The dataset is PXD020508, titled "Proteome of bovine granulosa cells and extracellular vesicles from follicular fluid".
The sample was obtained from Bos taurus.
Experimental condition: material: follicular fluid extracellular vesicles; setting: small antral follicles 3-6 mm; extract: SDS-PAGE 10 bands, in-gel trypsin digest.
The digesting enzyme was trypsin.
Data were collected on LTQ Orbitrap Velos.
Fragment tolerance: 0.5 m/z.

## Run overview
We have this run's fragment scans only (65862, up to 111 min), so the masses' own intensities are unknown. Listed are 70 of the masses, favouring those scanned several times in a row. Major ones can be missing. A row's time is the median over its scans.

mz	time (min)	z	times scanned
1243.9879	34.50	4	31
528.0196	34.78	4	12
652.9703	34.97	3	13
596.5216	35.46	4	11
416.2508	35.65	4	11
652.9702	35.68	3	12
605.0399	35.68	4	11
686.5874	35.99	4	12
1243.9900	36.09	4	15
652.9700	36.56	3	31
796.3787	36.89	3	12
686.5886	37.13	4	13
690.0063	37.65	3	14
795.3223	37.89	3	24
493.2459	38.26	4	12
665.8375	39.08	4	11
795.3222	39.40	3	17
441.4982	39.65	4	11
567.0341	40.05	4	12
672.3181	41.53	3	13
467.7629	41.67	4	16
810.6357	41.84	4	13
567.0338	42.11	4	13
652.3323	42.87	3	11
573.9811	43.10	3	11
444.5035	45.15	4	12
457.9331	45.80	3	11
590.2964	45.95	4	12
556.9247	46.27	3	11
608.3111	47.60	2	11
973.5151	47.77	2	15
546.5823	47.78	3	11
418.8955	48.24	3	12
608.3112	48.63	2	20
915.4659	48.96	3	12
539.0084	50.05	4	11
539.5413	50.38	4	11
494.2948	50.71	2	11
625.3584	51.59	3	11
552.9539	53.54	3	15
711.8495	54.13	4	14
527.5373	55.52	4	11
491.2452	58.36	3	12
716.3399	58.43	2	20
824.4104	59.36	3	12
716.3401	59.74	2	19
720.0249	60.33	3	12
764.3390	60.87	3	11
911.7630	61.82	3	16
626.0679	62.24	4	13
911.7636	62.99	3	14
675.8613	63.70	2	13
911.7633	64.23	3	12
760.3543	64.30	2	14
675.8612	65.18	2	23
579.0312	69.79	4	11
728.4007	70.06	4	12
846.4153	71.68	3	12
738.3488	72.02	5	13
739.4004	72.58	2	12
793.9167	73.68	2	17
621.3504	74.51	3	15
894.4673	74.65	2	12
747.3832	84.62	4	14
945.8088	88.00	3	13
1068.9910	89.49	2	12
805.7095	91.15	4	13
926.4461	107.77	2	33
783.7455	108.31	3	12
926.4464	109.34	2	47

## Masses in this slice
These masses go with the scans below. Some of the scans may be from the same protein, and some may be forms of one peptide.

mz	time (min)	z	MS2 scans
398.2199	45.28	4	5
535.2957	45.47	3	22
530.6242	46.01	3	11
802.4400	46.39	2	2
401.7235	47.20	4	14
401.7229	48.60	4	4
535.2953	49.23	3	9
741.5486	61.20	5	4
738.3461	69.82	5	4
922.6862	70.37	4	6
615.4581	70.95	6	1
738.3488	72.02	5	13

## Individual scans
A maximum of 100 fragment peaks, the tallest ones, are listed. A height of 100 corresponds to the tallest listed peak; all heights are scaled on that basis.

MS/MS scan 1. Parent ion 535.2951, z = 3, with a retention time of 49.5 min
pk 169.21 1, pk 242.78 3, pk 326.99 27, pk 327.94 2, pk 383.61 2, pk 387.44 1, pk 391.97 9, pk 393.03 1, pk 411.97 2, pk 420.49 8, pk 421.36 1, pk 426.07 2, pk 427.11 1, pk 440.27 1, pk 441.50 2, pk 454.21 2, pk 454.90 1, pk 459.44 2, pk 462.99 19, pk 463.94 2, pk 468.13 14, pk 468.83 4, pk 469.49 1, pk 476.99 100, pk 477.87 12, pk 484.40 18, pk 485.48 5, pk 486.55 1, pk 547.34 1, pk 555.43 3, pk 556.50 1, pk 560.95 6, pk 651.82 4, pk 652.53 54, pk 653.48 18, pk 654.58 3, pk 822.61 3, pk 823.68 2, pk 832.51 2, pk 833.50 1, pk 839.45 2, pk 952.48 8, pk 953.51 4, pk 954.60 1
Match: C[Propionamide]KVHNEGLPAPIVR (prob. 65%)
Protein: Ig-like domain-containing protein (A0A3Q1M3L6), if the peptide is right
Interpreted peaks:
mz,ion
242.78,y4^2
326.99,y6^2
383.61,y7^2
391.97,b6^2
420.49,b7^2
476.99,b8^2
484.40,y4
485.48,y4 isotope
555.43,y5
556.50,y5 isotope
560.95,b10^2
652.53,y6
822.61,y8
823.68,y8 isotope
839.45,b7
952.48,b8
953.51,b8 isotope

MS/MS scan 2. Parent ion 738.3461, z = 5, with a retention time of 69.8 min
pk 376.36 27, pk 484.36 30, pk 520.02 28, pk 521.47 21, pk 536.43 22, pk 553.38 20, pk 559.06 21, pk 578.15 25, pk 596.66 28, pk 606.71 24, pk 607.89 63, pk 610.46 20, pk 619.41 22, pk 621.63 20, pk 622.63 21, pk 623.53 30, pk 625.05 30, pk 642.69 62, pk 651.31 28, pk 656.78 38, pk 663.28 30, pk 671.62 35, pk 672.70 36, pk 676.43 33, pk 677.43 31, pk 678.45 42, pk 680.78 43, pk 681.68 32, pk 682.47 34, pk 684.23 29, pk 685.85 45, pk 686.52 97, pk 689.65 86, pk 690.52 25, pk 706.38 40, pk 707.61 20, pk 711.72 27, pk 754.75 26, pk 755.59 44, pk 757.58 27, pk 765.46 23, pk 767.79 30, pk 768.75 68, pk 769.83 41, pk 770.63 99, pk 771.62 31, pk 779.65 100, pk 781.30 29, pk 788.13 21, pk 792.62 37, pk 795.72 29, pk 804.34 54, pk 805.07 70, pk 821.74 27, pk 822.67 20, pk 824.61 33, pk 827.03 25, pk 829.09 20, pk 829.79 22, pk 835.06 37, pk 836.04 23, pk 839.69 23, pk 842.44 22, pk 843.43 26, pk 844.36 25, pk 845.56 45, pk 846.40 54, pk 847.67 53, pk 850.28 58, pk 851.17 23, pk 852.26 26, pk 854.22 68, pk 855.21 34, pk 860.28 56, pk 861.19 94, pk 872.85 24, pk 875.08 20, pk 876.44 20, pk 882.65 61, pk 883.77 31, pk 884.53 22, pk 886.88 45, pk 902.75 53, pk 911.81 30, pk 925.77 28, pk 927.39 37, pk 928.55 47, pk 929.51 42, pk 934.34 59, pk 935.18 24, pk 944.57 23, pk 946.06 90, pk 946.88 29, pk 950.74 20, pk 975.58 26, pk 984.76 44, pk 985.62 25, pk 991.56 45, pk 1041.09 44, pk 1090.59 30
Match: LRVDRNSWQEGDTYTC[Carbamidomethyl]VVMHEALHNHYTQK (prob. 99%)
Protein: Ig-like domain-containing protein (A0A3Q1M3L6)
Interpreted peaks:
mz,ion
376.36,y3
484.36,b4
676.43,y5
927.39,y7
934.34,y15^2
984.76,y16^2
991.56,b16^2
1041.09,b17^2
1090.59,b18^2

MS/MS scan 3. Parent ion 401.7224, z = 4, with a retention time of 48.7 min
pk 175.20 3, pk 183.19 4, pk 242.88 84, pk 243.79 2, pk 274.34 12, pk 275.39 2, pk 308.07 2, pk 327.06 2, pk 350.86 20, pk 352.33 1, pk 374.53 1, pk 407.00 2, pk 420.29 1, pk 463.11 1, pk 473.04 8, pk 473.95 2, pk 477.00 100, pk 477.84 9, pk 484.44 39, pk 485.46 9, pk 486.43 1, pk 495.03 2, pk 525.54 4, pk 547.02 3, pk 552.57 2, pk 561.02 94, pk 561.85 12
Match: C[Carbamidomethyl]K[Methyl]VHNEGLPAPIVR (prob. 45%); alternatively C[Carbamidomethyl]KVHNE[Methyl]GLPAPIVR (prob. 40%)
The site of the modification is ambiguous.
Protein: Ig-like domain-containing protein (A0A3Q1M3L6)
Interpreted peaks (first sequence):
mz,ion
175.20,y1
242.88,y4^2
274.34,y2
350.86,b9^3
484.44,y4
485.46,y4 isotope
525.54,b9^2
561.02,b10^2

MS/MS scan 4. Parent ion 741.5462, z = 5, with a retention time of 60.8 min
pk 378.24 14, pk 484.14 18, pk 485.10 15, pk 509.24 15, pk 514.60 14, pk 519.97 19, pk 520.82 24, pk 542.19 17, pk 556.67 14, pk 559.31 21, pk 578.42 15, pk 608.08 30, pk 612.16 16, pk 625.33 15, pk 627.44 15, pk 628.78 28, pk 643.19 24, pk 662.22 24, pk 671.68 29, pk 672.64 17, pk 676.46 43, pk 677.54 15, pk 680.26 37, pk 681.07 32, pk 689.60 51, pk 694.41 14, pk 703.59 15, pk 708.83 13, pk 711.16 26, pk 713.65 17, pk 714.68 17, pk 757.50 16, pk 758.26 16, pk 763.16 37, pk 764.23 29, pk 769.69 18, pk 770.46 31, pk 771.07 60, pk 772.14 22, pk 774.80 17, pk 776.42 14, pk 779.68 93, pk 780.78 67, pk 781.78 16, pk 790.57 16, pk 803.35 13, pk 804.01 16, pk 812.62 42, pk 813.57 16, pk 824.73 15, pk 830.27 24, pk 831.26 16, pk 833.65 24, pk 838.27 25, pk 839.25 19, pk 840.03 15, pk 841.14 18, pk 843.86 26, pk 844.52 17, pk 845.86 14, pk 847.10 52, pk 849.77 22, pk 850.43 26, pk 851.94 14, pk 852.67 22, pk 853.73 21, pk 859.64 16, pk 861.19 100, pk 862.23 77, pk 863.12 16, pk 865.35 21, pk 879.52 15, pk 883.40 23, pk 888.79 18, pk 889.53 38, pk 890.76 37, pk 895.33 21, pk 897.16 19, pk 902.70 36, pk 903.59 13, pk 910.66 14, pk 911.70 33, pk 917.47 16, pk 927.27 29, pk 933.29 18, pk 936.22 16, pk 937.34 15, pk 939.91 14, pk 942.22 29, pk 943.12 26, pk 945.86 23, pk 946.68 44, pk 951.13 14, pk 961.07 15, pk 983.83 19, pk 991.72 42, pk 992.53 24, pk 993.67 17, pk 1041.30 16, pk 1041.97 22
Against scan 2, the neutral mass is about 16.00 Da heavier. Shared peaks include scan 2's b16^2 and y5. Shifted by that mass, divided by the ion's charge: that scan's y15^2 to 942.22.
Match: LRVDRNSWQEGDTYTC[Carbamidomethyl]VVM[Oxidation]HEALHNHYTQK (prob. 99%)
Protein: Ig-like domain-containing protein (A0A3Q1M3L6)
Interpreted peaks:
mz,ion
676.46,y5
677.54,y5 isotope
689.60,y11^2
779.68,b13^2
812.62,y13^2
861.19,b14^2
911.70,b15^2
942.22,y15^2
991.72,b16^2

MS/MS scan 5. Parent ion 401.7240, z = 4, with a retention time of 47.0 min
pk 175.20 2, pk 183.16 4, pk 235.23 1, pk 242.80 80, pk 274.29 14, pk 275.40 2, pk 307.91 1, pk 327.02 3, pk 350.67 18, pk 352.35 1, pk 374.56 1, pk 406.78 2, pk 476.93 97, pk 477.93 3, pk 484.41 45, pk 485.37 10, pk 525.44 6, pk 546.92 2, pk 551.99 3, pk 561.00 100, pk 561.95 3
Match: C[Carbamidomethyl]K[Methyl]VHNEGLPAPIVR (prob. 50%); alternatively C[Carbamidomethyl]KVHNE[Methyl]GLPAPIVR (prob. 35%)
The site of the modification is ambiguous.
Protein: Ig-like domain-containing protein (A0A3Q1M3L6)
Interpreted peaks (first sequence):
mz,ion
175.20,y1
242.80,y4^2
274.29,y2
350.67,b9^3
484.41,y4
485.37,y4 isotope
525.44,b9^2
551.99,b10-H2O^2
561.00,b10^2

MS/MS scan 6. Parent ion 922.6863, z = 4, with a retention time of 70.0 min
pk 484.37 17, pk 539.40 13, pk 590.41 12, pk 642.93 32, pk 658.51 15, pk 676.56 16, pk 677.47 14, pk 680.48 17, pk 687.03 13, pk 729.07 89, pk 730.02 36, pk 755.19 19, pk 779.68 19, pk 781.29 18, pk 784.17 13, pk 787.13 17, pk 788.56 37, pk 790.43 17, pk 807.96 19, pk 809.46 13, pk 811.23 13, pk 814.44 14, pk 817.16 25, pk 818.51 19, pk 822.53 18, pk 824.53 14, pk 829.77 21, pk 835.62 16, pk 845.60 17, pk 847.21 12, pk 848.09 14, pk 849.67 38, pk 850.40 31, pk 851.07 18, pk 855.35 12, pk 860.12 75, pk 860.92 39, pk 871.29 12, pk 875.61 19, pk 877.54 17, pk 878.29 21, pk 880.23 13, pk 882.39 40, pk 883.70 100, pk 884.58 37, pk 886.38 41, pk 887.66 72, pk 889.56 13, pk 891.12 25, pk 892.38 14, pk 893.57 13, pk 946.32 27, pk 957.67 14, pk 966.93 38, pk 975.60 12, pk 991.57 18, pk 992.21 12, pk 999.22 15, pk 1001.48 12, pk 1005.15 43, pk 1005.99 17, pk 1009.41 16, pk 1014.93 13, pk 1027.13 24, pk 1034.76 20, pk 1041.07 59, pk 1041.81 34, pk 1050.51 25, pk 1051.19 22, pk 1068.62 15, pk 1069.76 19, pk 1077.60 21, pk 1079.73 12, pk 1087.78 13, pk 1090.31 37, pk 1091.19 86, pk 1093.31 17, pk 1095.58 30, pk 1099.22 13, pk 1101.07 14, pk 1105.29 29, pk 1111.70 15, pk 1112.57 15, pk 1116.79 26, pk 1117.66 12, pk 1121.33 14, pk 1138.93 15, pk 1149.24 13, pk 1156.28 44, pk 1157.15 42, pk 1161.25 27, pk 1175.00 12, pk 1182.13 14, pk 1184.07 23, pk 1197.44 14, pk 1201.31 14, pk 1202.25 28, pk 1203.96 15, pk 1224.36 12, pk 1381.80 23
The same neutral mass as scan 2, at another charge and at about the same time. Shared peaks include that scan's b4, b16^2, b17^2 and b18^2.
Match: LRVDRNSWQEGDTYTC[Carbamidomethyl]VVMHEALHNHYTQK (prob. 99%)
Protein: Ig-like domain-containing protein (A0A3Q1M3L6)
Interpreted peaks:
mz,ion
484.37,b4
539.40,y4
642.93,b10^2
729.07,b12^2
790.43,y6
860.12,b21^3
883.70,b22^3
966.93,b24^3
991.57,b16^2
1005.15,b25^3
1041.07,b17^2
1090.31,b18^2
1111.70,y9
1116.79,y18^2
1156.28,b19^2

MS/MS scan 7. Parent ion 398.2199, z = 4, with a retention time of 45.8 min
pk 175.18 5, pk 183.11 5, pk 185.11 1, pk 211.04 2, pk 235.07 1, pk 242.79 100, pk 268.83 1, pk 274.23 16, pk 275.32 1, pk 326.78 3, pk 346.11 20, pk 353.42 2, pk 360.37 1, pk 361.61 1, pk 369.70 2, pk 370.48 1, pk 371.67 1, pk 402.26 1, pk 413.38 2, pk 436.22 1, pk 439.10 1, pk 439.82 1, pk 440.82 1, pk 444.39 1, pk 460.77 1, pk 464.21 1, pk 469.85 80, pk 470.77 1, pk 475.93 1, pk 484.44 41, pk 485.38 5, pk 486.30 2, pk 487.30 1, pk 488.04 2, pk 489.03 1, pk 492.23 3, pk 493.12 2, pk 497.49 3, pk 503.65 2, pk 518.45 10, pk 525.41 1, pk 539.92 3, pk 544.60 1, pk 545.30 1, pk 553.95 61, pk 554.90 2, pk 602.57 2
Match: C[Carbamidomethyl]KVHNEGLPAPIVR (prob. 99%)
Protein: Ig-like domain-containing protein (A0A3Q1M3L6)
Interpreted peaks:
mz,ion
175.18,y1
242.79,y4^2
274.23,y2
326.78,y6^2
346.11,b9^3
413.38,b7^2
469.85,b8^2
484.44,y4
485.38,y4 isotope
518.45,b9^2
553.95,b10^2

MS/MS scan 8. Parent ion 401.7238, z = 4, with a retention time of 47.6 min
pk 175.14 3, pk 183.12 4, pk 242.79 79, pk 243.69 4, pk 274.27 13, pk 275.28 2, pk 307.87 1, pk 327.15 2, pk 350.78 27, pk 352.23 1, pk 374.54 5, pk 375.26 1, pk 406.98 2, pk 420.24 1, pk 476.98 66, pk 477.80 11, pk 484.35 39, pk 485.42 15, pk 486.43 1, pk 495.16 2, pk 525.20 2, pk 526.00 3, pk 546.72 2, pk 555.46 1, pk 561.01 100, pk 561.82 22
Relative to scan 7, this peptide measures about 14.02 Da heavier. Shared peaks include that scan's y1, y2, y4 and y4^2. Moved by the same mass, divided by the ion's charge: that scan's b9^3 to 350.78, b10^2 to 561.01.
Match: C[Propionamide]KVHNEGLPAPIVR (prob. 65%)
Protein: Ig-like domain-containing protein (A0A3Q1M3L6), if the peptide is right
Interpreted peaks:
mz,ion
175.14,y1
242.79,y4^2
274.27,y2
350.78,b9^3
484.35,y4
485.42,y4 isotope
561.01,b10^2

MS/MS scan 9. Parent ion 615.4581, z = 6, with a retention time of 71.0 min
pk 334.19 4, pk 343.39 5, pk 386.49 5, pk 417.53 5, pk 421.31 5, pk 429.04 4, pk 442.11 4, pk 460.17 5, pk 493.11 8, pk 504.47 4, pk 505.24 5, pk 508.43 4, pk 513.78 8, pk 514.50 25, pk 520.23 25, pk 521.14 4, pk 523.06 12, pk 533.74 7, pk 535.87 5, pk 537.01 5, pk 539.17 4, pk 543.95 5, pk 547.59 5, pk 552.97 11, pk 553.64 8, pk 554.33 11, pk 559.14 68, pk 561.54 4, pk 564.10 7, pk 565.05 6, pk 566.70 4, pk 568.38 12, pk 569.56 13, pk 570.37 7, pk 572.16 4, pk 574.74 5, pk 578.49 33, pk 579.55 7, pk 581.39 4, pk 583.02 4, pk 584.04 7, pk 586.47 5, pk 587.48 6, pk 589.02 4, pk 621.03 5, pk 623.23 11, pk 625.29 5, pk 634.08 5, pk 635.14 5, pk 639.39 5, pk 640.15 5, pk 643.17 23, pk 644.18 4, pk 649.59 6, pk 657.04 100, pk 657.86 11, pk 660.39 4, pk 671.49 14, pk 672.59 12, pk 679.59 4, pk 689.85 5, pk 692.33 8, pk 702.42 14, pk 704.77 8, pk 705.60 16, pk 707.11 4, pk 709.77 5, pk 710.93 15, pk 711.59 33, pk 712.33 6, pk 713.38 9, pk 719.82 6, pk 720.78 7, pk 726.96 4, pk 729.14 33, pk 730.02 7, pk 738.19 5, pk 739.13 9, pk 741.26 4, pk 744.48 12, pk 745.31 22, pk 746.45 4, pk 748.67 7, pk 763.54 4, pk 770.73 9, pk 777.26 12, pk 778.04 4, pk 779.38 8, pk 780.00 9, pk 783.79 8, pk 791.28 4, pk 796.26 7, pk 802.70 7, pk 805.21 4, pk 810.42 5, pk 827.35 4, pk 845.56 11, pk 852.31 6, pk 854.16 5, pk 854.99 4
Match: LRVDRNSWQEGDTYTC[Carbamidomethyl]VVMHEALHNHYTQK (prob. 98%)
Protein: Ig-like domain-containing protein (A0A3Q1M3L6)
Interpreted peaks:
mz,ion
514.50,b8^2
578.49,b9^2
623.23,y15^3 or b5-NH3
643.17,b10^2
657.04,y16^3
671.49,b11^2
729.14,b12^2
779.38,b13^2

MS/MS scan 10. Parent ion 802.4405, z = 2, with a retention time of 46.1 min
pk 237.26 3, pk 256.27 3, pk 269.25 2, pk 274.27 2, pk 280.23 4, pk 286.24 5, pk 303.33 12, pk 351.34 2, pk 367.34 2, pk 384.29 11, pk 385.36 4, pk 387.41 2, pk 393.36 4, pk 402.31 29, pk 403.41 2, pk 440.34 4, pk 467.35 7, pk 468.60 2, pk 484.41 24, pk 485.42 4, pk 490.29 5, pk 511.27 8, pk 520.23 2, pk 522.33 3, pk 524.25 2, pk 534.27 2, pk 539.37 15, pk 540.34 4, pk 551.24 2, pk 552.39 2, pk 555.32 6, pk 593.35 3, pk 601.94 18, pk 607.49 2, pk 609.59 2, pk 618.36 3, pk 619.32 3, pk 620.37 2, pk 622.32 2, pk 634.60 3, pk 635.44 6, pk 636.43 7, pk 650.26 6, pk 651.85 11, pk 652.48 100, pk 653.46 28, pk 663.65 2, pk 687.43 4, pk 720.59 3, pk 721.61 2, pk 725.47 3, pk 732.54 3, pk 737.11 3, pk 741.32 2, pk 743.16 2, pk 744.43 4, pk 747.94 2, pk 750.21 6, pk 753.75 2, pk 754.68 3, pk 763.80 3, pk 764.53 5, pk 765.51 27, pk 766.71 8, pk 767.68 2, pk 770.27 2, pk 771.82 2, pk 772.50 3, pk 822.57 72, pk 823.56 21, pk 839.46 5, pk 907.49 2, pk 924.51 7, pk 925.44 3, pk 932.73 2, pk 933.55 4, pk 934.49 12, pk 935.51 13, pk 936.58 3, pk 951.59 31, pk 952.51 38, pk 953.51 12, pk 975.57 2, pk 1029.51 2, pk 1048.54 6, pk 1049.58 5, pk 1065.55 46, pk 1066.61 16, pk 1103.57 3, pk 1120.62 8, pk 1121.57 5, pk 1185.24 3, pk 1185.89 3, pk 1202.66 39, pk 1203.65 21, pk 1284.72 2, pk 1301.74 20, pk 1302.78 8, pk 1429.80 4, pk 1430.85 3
Match: C[Propionamide]KVHNEGLPAPIVR (prob. 60%)
Protein: Ig-like domain-containing protein (A0A3Q1M3L6), if the peptide is right
Interpreted peaks:
mz,ion
256.27,y2-H2O
274.27,y2
286.24,b2-NH3
303.33,b2
384.29,b3-H2O
387.41,y3
402.31,b3
403.41,b3 isotope
484.41,y4
485.42,y4 isotope
511.27,a4
522.33,b4-NH3
539.37,b4
540.34,b4 isotope
555.32,y5
601.94,y11^2
636.43,b5-NH3
651.85,y12^2
652.48,y6
765.51,y7
822.57,y8
823.56,y8 isotope
839.46,b7
924.51,a8
933.55,y9-H2O
934.49,b8-H2O
935.51,b8-NH3
936.58,b8-NH3 isotope
951.59,y9
952.51,b8
953.51,b8 isotope
1049.58,b9
1065.55,y10
1066.61,y10 isotope
1103.57,b10-NH3
1120.62,b10
1121.57,b10 isotope
1202.66,y11
1203.65,y11 isotope
1284.72,y12-NH3
1301.74,y12
1302.78,y12 isotope

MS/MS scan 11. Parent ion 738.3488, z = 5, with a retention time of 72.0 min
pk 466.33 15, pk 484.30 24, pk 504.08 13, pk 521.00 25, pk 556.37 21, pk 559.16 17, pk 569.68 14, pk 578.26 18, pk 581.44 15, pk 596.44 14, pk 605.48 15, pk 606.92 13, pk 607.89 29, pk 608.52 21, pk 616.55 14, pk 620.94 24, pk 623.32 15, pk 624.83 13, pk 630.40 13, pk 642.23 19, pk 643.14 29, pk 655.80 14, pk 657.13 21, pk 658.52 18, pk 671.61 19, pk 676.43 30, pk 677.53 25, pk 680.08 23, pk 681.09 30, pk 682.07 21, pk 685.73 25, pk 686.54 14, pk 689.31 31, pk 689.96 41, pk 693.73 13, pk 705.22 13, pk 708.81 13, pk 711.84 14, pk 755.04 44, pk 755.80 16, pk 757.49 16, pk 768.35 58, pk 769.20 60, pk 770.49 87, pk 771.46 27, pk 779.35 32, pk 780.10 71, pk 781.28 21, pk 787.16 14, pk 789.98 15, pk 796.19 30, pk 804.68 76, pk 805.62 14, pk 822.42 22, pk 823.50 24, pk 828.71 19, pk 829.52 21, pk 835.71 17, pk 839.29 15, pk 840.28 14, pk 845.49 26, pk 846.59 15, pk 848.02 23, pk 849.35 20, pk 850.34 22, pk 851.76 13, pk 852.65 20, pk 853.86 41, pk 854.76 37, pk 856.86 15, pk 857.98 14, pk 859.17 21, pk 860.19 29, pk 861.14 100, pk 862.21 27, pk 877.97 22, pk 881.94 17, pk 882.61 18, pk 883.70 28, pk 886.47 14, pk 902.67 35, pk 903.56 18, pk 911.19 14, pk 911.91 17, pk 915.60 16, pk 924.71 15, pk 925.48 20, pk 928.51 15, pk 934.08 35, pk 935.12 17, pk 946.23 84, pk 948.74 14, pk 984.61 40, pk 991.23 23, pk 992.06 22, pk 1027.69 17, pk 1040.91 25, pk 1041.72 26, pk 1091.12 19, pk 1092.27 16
Same precursor as scan 2, but 2 min later. Shared peaks include that scan's b4, y5, y15^2 and y16^2.
Match: LRVDRNSWQEGDTYTC[Carbamidomethyl]VVMHEALHNHYTQK (prob. 99%)
Protein: Ig-like domain-containing protein (A0A3Q1M3L6)
Interpreted peaks:
mz,ion
484.30,b4
676.43,y5
755.04,y12^2
779.35,b13^2
804.68,y13^2
861.14,b14^2
934.08,y15^2
984.61,y16^2
1027.69,b8

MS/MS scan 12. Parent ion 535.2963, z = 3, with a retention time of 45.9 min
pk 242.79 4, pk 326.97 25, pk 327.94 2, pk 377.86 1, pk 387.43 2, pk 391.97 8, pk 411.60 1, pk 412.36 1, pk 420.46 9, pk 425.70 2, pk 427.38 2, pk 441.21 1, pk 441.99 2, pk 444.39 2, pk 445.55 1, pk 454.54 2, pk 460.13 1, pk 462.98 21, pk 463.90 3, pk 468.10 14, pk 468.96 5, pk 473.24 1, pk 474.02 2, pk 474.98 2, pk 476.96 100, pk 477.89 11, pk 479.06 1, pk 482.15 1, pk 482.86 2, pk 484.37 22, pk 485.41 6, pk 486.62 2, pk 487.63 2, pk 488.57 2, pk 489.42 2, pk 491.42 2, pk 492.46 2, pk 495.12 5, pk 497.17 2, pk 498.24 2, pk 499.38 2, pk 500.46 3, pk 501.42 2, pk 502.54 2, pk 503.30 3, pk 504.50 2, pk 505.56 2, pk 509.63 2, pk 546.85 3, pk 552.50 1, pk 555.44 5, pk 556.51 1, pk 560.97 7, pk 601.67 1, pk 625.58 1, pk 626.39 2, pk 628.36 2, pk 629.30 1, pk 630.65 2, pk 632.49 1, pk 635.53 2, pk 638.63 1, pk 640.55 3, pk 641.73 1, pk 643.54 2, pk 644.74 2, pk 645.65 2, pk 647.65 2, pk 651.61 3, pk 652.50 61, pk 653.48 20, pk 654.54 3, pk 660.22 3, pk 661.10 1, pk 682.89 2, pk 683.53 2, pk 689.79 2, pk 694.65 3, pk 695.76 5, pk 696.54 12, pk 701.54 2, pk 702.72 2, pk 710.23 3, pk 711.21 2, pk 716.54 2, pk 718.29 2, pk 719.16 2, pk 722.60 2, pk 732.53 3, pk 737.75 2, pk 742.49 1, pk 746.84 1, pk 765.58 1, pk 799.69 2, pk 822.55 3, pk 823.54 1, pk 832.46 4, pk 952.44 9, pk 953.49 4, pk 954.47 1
Compared with scan 7, the neutral mass is about 14.02 Da heavier. Recurring here: that scan's y4 and y6^2. Moved by the same mass, divided by the ion's charge: scan 7's b7^2 to 420.46, b8^2 to 476.96, b10^2 to 560.97.
Match: C[Carbamidomethyl]K[Methyl]VHNEGLPAPIVR (prob. 80%); alternatively C[Carbamidomethyl]KVHNE[Methyl]GLPAPIVR (prob. 10%)
The site of the modification is ambiguous.
Protein: Ig-like domain-containing protein (A0A3Q1M3L6)
Interpreted peaks (first sequence):
mz,ion
326.97,y6^2
420.46,b7^2
476.96,b8^2
484.37,y4
485.41,y4 isotope
555.44,y5
556.51,y5 isotope
560.97,b10^2
651.61,y12^2
652.50,y6
722.60,y13^2
822.55,y8
823.54,y8 isotope
952.44,b8
953.49,b8 isotope

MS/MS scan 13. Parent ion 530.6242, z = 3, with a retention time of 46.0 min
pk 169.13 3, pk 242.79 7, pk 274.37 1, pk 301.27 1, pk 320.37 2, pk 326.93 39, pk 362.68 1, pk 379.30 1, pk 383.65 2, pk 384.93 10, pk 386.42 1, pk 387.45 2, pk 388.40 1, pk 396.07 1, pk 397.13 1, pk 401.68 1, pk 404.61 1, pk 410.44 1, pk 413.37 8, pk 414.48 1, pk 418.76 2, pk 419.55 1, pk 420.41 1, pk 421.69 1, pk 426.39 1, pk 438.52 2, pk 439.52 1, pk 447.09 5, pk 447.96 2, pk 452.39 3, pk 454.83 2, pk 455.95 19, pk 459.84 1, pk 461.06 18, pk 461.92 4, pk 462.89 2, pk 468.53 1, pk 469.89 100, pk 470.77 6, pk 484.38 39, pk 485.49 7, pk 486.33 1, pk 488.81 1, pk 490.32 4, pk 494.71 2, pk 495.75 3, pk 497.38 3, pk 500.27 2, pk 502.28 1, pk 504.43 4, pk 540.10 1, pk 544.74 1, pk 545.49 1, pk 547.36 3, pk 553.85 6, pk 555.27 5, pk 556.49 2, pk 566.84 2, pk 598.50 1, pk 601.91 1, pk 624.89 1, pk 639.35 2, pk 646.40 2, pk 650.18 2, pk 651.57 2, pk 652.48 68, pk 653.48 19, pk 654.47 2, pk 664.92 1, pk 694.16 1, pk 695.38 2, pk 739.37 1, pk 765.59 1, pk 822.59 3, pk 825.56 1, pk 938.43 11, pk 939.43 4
Same neutral mass as scan 7, at another charge and at about the same time. Recurring here: that scan's b7^2, b8^2, b10^2, y4, y4^2 and y6^2.
Match: C[Carbamidomethyl]KVHNEGLPAPIVR (prob. 99%)
Protein: Ig-like domain-containing protein (A0A3Q1M3L6)
Interpreted peaks:
mz,ion
242.79,y4^2
326.93,y6^2
384.93,b6^2
387.45,y3
413.37,b7^2
461.06,b8-H2O^2
469.89,b8^2
484.38,y4
485.49,y4 isotope
553.85,b10^2
555.27,y5
651.57,y12^2
652.48,y6
653.48,y6 isotope
822.59,y8
938.43,b8
939.43,b8 isotope

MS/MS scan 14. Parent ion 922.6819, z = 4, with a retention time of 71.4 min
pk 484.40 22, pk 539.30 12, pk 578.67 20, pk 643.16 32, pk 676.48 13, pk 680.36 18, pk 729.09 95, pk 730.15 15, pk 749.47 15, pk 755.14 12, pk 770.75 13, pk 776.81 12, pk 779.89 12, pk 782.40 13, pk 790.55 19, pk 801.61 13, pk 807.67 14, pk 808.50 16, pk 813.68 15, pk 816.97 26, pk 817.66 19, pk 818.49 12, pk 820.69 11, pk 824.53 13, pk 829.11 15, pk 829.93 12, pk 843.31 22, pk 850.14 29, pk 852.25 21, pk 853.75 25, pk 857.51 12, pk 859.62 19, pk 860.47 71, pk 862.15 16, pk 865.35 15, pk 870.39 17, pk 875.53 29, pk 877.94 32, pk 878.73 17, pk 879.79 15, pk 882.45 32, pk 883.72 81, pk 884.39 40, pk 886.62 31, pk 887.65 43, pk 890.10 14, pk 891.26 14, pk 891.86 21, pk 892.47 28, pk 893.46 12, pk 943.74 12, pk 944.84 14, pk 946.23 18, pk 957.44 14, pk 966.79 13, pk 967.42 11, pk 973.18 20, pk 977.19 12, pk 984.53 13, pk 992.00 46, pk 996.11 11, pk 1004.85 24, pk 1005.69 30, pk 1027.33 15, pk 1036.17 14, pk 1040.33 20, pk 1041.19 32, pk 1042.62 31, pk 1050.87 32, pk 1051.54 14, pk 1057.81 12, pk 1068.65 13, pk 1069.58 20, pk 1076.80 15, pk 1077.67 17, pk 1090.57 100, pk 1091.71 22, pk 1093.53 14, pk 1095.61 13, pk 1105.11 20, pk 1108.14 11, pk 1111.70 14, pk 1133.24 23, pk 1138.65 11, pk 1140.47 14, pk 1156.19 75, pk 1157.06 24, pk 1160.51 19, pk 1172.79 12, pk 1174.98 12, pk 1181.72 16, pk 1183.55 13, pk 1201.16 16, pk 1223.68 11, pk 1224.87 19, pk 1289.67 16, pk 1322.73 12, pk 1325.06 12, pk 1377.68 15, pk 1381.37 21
Same neutral mass as scan 2, at another charge, but 2 min later. The peaks in common include scan 2's b4, b17^2, b18^2, y5 and y16^2.
Match: LRVDRNSWQEGDTYTC[Carbamidomethyl]VVMHEALHNHYTQK (prob. 99%)
Protein: Ig-like domain-containing protein (A0A3Q1M3L6)
Interpreted peaks:
mz,ion
484.40,b4
539.30,y4
643.16,b10^2
676.48,y5
729.09,b12^2
790.55,y6
883.72,b22^3
984.53,y16^2
1041.19,b17^2
1050.87,b26^3
1090.57,b18^2
1111.70,y9
1156.19,b19^2
1224.87,b20^2
1377.68,y11
1381.37,b23^2

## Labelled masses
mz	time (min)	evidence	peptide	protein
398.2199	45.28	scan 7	C[Carbamidomethyl]KVHNEGLPAPIVR	Ig-like domain-containing protein (A0A3Q1M3L6)
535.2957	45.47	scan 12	C[Carbamidomethyl]K[Methyl]VHNEGLPAPIVR (site uncertain)	Ig-like domain-containing protein (A0A3Q1M3L6)
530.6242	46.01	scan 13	C[Carbamidomethyl]KVHNEGLPAPIVR	Ig-like domain-containing protein (A0A3Q1M3L6)
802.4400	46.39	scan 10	C[Propionamide]KVHNEGLPAPIVR (uncertain)	Ig-like domain-containing protein (A0A3Q1M3L6), if the peptide is right
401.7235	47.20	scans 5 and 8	C[Propionamide]KVHNEGLPAPIVR (uncertain)	Ig-like domain-containing protein (A0A3Q1M3L6), if the peptide is right
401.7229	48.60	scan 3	C[Carbamidomethyl]K[Methyl]VHNEGLPAPIVR (site uncertain)	Ig-like domain-containing protein (A0A3Q1M3L6)
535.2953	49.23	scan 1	C[Propionamide]KVHNEGLPAPIVR (uncertain)	Ig-like domain-containing protein (A0A3Q1M3L6), if the peptide is right
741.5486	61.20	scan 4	LRVDRNSWQEGDTYTC[Carbamidomethyl]VVM[Oxidation]HEALHNHYTQK	Ig-like domain-containing protein (A0A3Q1M3L6)
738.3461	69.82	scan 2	LRVDRNSWQEGDTYTC[Carbamidomethyl]VVMHEALHNHYTQK	Ig-like domain-containing protein (A0A3Q1M3L6)
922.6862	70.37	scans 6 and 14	LRVDRNSWQEGDTYTC[Carbamidomethyl]VVMHEALHNHYTQK	Ig-like domain-containing protein (A0A3Q1M3L6)
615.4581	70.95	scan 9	LRVDRNSWQEGDTYTC[Carbamidomethyl]VVMHEALHNHYTQK	Ig-like domain-containing protein (A0A3Q1M3L6)
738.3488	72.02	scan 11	LRVDRNSWQEGDTYTC[Carbamidomethyl]VVMHEALHNHYTQK	Ig-like domain-containing protein (A0A3Q1M3L6)

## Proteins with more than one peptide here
- Scans 2, 3, 4, 5, 6, 7, 9, 11, 12, 13 and 14: 2 peptides of Ig-like domain-containing protein (A0A3Q1M3L6). These scans cover residues 227-240 and 318-347 of its 425 residues. Scans 1, 8 and 10 may belong here too.